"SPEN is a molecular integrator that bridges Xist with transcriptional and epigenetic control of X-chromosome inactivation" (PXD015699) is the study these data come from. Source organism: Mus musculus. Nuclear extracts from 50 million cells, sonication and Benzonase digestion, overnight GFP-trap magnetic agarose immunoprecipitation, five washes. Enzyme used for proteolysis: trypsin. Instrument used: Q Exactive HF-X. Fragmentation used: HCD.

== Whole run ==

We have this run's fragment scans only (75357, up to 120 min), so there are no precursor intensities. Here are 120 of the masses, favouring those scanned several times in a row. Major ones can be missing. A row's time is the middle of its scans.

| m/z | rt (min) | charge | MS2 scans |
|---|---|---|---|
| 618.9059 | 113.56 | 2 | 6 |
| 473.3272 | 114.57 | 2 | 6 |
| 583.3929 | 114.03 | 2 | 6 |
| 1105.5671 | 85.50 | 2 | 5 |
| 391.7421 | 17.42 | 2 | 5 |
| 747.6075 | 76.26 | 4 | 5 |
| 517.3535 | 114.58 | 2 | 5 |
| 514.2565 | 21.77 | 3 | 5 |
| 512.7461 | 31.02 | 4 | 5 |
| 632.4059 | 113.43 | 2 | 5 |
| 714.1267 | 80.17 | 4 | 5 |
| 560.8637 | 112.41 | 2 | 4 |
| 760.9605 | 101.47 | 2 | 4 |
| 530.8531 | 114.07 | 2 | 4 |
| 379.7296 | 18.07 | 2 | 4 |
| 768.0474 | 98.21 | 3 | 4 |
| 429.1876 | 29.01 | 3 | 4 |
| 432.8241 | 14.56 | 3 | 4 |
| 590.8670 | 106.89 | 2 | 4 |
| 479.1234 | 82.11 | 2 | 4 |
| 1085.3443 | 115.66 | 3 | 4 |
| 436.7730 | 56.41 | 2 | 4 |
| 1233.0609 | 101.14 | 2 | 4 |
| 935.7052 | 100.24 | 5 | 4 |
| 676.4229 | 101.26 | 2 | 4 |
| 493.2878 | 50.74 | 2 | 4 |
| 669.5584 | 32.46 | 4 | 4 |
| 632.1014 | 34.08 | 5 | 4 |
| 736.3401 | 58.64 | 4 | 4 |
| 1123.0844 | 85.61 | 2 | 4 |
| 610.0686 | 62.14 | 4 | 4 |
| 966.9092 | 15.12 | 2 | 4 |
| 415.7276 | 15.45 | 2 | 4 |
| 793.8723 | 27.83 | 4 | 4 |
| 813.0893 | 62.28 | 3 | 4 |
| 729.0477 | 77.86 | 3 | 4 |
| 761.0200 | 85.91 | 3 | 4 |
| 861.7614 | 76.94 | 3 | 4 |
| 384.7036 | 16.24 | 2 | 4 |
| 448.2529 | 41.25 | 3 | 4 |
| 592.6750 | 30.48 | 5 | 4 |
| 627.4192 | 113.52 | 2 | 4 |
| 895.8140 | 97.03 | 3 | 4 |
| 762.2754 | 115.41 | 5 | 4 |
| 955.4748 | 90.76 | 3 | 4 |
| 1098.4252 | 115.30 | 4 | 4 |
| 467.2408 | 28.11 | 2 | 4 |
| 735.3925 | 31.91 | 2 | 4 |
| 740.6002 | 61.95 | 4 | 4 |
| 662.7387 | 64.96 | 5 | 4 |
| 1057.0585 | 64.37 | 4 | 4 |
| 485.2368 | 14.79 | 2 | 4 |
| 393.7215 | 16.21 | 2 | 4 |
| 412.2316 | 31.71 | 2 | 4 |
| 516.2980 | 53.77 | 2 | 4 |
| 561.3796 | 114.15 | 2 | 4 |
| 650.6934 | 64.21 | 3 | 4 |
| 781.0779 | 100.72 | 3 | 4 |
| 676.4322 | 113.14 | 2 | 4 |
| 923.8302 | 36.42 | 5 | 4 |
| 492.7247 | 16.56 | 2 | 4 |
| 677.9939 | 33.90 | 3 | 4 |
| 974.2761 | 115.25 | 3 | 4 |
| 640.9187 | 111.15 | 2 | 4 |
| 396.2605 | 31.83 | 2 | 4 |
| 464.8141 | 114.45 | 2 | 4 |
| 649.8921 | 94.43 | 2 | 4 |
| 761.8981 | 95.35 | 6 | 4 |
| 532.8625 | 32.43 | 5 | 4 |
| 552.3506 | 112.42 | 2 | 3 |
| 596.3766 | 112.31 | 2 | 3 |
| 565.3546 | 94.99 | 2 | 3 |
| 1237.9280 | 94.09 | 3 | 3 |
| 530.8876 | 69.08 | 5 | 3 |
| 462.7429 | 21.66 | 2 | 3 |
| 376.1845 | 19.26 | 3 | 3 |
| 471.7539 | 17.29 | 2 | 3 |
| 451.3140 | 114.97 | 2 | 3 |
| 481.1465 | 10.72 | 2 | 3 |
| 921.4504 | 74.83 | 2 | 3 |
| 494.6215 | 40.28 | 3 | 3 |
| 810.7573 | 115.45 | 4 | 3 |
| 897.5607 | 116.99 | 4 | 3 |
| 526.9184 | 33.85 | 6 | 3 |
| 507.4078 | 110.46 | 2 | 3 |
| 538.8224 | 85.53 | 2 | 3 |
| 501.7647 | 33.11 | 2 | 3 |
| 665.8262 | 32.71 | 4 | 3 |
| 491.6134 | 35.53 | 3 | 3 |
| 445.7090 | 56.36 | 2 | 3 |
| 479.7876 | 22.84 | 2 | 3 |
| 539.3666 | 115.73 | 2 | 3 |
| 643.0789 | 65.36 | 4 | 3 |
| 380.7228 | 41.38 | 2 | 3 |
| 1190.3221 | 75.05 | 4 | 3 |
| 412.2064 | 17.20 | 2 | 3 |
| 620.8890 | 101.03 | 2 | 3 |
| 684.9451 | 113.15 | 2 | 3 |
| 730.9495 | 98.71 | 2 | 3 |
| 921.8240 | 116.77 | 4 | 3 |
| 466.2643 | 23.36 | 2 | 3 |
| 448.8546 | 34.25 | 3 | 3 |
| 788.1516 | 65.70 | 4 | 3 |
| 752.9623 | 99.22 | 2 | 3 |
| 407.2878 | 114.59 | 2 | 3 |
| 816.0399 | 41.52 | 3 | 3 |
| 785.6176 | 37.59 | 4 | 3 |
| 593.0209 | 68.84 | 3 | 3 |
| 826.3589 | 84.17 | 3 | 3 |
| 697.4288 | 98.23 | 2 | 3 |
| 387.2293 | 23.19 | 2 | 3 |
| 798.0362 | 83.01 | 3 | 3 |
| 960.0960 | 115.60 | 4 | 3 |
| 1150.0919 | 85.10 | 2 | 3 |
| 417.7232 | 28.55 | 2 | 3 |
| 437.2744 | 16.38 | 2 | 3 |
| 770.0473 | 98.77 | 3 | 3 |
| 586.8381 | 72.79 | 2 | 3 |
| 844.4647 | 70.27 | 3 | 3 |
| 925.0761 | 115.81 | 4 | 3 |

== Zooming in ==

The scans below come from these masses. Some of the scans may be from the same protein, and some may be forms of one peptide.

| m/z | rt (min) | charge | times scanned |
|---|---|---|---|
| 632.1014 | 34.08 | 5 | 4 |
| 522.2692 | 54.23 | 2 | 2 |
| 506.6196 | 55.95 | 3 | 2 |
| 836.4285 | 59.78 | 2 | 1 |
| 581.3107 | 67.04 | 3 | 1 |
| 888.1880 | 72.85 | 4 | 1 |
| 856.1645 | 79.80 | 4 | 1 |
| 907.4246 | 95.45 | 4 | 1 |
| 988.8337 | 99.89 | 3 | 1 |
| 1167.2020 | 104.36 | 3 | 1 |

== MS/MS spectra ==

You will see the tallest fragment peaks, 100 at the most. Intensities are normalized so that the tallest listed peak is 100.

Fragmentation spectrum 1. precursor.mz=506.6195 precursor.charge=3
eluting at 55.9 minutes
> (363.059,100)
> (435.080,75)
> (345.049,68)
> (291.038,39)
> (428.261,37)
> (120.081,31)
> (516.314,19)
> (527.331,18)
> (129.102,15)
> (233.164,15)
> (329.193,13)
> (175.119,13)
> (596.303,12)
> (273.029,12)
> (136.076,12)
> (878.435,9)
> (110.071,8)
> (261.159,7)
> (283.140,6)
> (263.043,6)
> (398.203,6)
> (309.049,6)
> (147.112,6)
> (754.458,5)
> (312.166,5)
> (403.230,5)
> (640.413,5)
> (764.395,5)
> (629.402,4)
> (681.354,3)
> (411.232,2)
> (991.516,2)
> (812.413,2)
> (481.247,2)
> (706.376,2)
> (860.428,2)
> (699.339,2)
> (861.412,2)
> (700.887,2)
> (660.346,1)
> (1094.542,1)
Candidates, best first:
- TPQAPTPANLVVGPR 99%
Fragment matches:
* 175.12 = y1+
* 283.14 = internal PAN
* 312.17 = y3-NH3+
* 329.19 = y3+
* 398.20 = b4+
* 411.23 = y4-NH3+
* 428.26 = y4+
* 527.33 = y5+
* 596.30 = b6+
* 640.41 = y6+
* 754.46 = y7+
* 764.40 = b8+
* 860.43 = b9-H2O+
* 861.41 = b9-NH3+
* 878.44 = b9+
* 991.52 = b10+

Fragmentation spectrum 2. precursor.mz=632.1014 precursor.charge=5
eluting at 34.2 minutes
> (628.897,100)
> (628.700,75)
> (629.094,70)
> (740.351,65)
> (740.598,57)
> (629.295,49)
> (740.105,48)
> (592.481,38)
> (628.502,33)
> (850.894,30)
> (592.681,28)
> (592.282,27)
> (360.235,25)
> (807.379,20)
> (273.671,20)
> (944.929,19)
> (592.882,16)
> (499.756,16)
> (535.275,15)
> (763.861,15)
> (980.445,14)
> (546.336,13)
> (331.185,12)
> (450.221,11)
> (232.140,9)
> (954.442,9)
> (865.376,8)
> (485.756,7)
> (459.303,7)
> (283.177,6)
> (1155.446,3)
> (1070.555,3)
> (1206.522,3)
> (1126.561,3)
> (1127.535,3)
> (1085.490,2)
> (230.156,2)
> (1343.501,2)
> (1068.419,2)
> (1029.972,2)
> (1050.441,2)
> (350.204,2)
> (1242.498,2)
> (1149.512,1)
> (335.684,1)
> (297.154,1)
Candidates, best first: unassigned

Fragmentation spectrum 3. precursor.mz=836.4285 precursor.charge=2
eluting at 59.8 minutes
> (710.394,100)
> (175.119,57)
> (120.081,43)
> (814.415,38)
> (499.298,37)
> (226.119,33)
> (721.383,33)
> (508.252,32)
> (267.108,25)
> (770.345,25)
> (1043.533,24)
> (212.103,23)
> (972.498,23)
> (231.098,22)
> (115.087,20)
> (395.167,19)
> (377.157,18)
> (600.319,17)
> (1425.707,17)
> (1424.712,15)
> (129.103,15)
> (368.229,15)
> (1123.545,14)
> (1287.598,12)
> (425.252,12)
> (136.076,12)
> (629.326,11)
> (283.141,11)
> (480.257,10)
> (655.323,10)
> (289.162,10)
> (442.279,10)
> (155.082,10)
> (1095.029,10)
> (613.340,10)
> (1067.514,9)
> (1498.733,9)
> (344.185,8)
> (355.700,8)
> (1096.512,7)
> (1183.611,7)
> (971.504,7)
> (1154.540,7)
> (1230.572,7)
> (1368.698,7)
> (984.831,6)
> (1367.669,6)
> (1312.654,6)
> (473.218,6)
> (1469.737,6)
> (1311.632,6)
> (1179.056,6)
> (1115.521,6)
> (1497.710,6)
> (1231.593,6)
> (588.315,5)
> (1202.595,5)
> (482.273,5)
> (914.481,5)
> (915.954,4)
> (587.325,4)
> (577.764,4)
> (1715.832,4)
Candidates, best first:
- TELERAFGYYGPLR 99%
Fragment matches:
* 120.08 = immonium F
* 136.08 = immonium Y
* 175.12 = y1+
* 231.10 = b2+
* 344.19 = b3+
* 368.23 = y3-NH3+
* 425.25 = y4-NH3+
* 442.28 = y4+
* 473.22 = b4+
* 588.32 = y5-NH3+
* 600.32 = y10++
* 629.33 = b5+
* 721.38 = y12++
* 972.50 = y8+
* 1043.53 = y9+
* 1067.51 = b9+
* 1230.57 = b10+
* 1287.60 = b11+
* 1311.63 = y11-NH3+
Probably mixed in: HEQIFDTPQGPNFNGPHGPGNQNFPNPINR (4+, m/z 835.90): b2+ 267.11, y2+ 289.16, b3+ 395.17, y4+ 499.30, b4+ 508.25, y5+ 613.34, b5+ 655.32, y6+ 710.39, b6+ 770.35, y8+ 971.50, b9+ 1096.51, y13+ 1424.71, y16+ 1715.83

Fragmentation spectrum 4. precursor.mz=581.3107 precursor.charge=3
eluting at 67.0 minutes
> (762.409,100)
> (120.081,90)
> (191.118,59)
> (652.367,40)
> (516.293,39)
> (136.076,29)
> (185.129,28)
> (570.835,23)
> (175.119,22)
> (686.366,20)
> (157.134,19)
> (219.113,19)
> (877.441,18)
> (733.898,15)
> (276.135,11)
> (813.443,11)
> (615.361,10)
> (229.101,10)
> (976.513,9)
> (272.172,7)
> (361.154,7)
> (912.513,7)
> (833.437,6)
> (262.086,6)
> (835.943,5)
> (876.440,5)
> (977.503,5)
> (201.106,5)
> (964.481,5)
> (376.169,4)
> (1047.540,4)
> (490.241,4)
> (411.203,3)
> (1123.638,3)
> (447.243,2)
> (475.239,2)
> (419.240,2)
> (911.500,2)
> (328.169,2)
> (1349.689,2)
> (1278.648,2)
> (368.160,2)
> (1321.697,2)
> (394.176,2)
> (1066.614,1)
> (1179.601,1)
Candidates, best first:
- AFGYYGPLRSVWVAR 90%
Fragment matches:
* 120.08 = immonium F
* 136.08 = immonium Y
* 175.12 = y1+
* 191.12 = a2+
* 219.11 = b2+
* 276.14 = b3+
* 368.16 = internal FGY
* 570.84 = y10++
* 652.37 = y11++
* 733.90 = y12++
* 762.41 = y13++
* 835.94 = y14++
* 1066.61 = y9-NH3+
* 1123.64 = y10-NH3+

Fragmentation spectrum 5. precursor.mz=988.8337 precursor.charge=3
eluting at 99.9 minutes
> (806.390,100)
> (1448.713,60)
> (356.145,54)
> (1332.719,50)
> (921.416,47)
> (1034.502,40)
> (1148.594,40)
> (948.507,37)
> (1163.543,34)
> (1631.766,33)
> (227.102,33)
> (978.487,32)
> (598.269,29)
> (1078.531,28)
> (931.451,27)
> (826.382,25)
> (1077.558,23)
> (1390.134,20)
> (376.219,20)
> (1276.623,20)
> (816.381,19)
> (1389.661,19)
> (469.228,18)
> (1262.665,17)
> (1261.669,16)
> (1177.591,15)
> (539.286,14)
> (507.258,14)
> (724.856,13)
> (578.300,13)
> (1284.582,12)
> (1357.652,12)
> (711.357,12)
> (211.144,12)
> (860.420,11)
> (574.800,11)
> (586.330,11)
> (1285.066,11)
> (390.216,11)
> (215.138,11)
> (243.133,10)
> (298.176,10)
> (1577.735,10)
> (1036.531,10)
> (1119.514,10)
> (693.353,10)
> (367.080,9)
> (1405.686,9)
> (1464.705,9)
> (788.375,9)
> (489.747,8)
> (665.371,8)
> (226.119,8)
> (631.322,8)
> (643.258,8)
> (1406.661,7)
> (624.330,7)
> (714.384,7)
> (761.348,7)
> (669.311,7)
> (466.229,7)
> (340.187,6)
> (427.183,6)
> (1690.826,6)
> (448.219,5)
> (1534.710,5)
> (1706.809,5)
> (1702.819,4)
Candidates, best first: no peptide assigned
Some peaks fit a peptide that may have been co-isolated: IGYNPDTVAFVPISGWNGDNMLEPSANM(ox)PWFKGWK (4+, m/z 989.47): y3+ 390.22, b4+ 448.22, b7+ 761.35, b8+ 860.42, b9+ 931.45, y7+ 948.51, b11+ 1177.59, y12+ 1464.71

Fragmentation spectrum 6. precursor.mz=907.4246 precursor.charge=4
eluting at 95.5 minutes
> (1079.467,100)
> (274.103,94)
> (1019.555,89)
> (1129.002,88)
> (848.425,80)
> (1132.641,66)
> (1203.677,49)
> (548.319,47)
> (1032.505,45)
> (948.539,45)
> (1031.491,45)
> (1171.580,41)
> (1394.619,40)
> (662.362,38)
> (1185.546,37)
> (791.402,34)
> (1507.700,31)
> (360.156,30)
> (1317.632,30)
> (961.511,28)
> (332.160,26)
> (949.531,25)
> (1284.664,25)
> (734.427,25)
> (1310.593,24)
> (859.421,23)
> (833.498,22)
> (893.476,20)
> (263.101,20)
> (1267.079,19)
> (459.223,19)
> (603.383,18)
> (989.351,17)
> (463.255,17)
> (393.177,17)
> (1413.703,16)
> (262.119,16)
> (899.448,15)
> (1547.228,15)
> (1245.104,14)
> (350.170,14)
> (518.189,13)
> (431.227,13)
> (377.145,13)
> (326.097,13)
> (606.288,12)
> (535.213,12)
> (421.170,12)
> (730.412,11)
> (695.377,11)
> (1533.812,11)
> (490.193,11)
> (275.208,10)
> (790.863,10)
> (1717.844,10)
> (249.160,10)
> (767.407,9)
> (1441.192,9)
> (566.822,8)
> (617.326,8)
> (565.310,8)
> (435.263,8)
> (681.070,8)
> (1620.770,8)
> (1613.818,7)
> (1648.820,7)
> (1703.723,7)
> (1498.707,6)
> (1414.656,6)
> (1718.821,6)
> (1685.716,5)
Candidates, best first:
- SADFNPDFVFTEKEGMYDGSWALADVMSQLKK 90%
Fragment matches:
* 274.10 = b3+
* 275.21 = y2+
* 360.16 = internal PDF
* 377.15 = internal DFN
* 393.18 = a4+
* 421.17 = b4+
* 459.22 = internal PDFV
* 518.19 = b5-NH3+
* 535.21 = b5+
* 566.82 = y10++
* 603.38 = y5+
* 606.29 = internal PDFVF
* 695.38 = y12++
* 734.43 = y6+
* 767.41 = y14++
* 833.50 = y7+
* 1019.56 = y9+
* 1031.49 = y27+++
* 1132.64 = y10+
* 1203.68 = y11+
* 1317.63 = y23++
* 1533.81 = y14+
* 1648.82 = y15+

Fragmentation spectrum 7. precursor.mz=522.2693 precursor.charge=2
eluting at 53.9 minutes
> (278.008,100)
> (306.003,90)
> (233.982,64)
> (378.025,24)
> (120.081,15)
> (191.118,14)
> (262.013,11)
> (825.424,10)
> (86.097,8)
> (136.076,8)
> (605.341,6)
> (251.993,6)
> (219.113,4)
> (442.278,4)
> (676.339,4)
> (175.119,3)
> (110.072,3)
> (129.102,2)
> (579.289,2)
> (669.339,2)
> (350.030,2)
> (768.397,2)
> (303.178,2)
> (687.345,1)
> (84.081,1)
Relative to scan 4, this peptide measures about 698.39 Da lighter. The peaks in common include scan 4's b2+ and y1+. Moved by the same mass, divided by the ion's charge: that scan's y11++ to 303.18 (y5++ here).
Candidates, best first:
- AFGYYGPLR 99%
Fragment matches:
* 86.10 = immonium L/I
* 120.08 = immonium F
* 136.08 = immonium Y
* 175.12 = y1+
* 191.12 = a2+
* 219.11 = b2+
* 303.18 = y5++
* 442.28 = y4+
* 605.34 = y5+
* 768.40 = y6+
* 825.42 = y7+

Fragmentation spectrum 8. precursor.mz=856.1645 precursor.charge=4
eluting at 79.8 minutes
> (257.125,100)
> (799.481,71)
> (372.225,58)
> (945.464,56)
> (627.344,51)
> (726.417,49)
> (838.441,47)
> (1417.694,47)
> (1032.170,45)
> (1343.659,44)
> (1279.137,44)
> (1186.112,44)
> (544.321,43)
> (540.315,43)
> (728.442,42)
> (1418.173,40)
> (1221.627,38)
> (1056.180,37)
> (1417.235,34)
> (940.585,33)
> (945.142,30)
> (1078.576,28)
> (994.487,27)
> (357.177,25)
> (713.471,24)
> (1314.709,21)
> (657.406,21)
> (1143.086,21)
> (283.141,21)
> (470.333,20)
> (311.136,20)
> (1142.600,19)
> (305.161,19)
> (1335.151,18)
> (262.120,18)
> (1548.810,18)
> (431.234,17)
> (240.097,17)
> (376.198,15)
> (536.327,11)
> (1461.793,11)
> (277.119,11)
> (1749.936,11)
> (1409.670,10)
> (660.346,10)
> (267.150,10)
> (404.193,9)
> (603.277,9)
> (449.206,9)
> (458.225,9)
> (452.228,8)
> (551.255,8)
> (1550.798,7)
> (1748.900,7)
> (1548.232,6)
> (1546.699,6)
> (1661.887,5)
Candidates, best first:
- GQAAGGFFEDASEYDKSLSFQDMNLSRPLLK 99%
Fragment matches:
* 240.10 = b3-NH3+
* 257.13 = b3+
* 262.12 = internal GGF
* 311.14 = b4-NH3+
* 470.33 = y4+
* 536.33 = y9++
* 713.47 = y6+
* 940.59 = y8+
* 945.14 = y24+++
* 1032.17 = y27+++
* 1142.60 = y19++
* 1186.11 = y20++
* 1221.63 = y21++
* 1279.14 = y22++
* 1314.71 = y11+
* 1335.15 = y23-NH3++
* 1343.66 = y23++
* 1461.79 = y12+
* 1548.81 = y13+
* 1661.89 = y14+

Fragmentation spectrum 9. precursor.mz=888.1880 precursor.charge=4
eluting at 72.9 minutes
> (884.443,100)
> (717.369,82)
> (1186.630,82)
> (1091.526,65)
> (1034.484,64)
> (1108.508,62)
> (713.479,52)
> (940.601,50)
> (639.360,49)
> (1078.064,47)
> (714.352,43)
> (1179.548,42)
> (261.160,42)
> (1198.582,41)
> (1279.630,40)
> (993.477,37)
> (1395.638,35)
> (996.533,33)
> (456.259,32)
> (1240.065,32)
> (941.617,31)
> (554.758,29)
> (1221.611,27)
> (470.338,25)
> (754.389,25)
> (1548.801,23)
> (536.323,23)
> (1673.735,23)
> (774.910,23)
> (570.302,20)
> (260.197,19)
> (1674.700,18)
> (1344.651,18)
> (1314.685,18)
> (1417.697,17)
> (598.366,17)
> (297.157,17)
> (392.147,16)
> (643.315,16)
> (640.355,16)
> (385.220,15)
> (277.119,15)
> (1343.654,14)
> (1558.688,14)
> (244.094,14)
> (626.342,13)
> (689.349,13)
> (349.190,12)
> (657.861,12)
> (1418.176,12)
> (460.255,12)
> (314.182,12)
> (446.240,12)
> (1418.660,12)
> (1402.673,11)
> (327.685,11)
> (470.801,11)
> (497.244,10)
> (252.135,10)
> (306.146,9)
Compared with scan 8, the neutral mass is about 128.09 Da heavier. The peaks in common include that scan's y4+, y6+, y8+, y9++, y13+, y21++ and y23++. Shifted by that mass: that scan's b3+ to 385.22 (b4+ here).
Candidates, best first:
- KGQAAGGFFEDASEYDKSLSFQDMNLSRPLLK 99%
Fragment matches:
* 244.09 = internal QD
* 260.20 = y2+
* 277.12 = internal FE
* 297.16 = b3-NH3+
* 314.18 = b3+
* 385.22 = b4+
* 392.15 = internal FED
* 456.26 = b5+
* 470.34 = y4+
* 470.80 = y8++
* 497.24 = b10++
* 536.32 = y9++
* 554.76 = b11++
* 570.30 = b7+
* 626.34 = y16+++
* 657.86 = y11++
* 713.48 = y6+
* 717.37 = b8+
* 774.91 = y13++
* 940.60 = y8+
* 993.48 = b10+
* 996.53 = y17++
* 1078.06 = y18++
* 1108.51 = b11+
* 1179.55 = b12+
* 1221.61 = y21++
* 1240.07 = b23++
* 1343.65 = y23++
* 1395.64 = b14+
* 1548.80 = y13+
* 1558.69 = b15+
* 1673.74 = b16+

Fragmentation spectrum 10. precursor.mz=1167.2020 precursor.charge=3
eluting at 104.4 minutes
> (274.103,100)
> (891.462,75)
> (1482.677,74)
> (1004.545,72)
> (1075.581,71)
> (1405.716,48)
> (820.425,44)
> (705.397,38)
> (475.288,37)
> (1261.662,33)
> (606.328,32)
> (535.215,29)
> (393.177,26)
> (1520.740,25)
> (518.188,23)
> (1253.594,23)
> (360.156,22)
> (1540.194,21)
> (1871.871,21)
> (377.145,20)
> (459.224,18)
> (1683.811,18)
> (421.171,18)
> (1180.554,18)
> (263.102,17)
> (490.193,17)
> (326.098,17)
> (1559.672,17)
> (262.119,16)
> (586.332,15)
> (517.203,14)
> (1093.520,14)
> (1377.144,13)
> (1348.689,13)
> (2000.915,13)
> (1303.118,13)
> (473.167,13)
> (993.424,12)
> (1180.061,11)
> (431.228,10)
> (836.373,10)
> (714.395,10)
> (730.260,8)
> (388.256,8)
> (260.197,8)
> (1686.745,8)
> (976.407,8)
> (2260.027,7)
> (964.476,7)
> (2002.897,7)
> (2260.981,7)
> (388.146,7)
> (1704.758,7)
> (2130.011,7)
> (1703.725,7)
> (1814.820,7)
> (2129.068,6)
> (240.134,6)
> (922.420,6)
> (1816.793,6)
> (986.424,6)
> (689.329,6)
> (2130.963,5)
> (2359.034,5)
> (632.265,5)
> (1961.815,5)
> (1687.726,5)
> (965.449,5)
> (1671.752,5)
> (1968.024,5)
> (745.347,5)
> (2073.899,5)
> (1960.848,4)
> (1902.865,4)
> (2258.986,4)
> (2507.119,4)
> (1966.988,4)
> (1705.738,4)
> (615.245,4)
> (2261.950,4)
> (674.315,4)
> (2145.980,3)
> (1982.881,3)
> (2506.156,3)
Candidates, best first:
- SADFNPDFVFTEKEGMYDGSWALADVMSQLK at M+1 99%
Fragment matches:
* 260.20 = y2+
* 262.12 = internal FN
* 263.10 = internal DF
* 274.10 = b3+
* 360.16 = internal PDF
* 377.15 = internal DFN
* 388.26 = y3+
* 393.18 = a4+
* 421.17 = b4+
* 459.22 = internal PDFV
* 475.29 = y4+
* 517.20 = b5-H2O+
* 518.19 = b5-NH3+
* 535.22 = b5+
* 606.33 = y5+
* 615.25 = b6-NH3+
* 632.27 = b6+
* 705.40 = y6+
* 730.26 = b7-NH3+
* 820.43 = y7+
* 891.46 = y8+
* 976.41 = b9-NH3+
* 993.42 = b9+
* 1004.55 = y9+
* 1075.58 = y10+
* 1180.06 = y21++
* 1180.55 = y21++ isotope
* 1253.59 = y22++
* 1261.66 = y11+
* 1303.12 = y23++
* 1348.69 = y12+
* 1405.72 = y13+
* 1520.74 = y14+
* 1683.81 = y15+
* 1871.87 = y17+
* 1960.85 = b17-H2O+
* 1961.82 = b17-NH3+
* 1982.88 = y18-H2O+
* 2000.92 = y18+
* 2506.16 = y22+

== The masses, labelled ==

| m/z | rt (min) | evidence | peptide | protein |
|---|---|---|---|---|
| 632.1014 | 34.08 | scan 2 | unlabelled | - |
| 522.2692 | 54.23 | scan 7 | AFGYYGPLR | Srsf3 |
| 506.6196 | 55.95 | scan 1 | TPQAPTPANLVVGPR | Srrm2 |
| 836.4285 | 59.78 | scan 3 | TELERAFGYYGPLR | Srsf3 |
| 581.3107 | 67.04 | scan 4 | AFGYYGPLRSVWVAR | Srsf3 |
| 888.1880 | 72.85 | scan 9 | KGQAAGGFFEDASEYDKSLSFQDMNLSRPLLK | Ddx27 |
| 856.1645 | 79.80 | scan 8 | GQAAGGFFEDASEYDKSLSFQDMNLSRPLLK | Ddx27 |
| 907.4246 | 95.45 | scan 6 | SADFNPDFVFTEKEGMYDGSWALADVMSQLKK | Ddx27 |
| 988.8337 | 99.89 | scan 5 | unlabelled | - |
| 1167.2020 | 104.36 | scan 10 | SADFNPDFVFTEKEGMYDGSWALADVMSQLK at M+1 | Ddx27 |

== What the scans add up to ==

- Scans 3, 4 and 7: 3 peptides of Serine/arginine-rich splicing factor 3 (Srsf3, P84104). These scans cover residues 24-43 of its 164 residues.
- Scans 6, 8, 9 and 10: 4 peptides of Probable ATP-dependent RNA helicase DDX27 (Ddx27, Q921N6). These scans cover residues 48-79 and 166-197 of its 760 residues.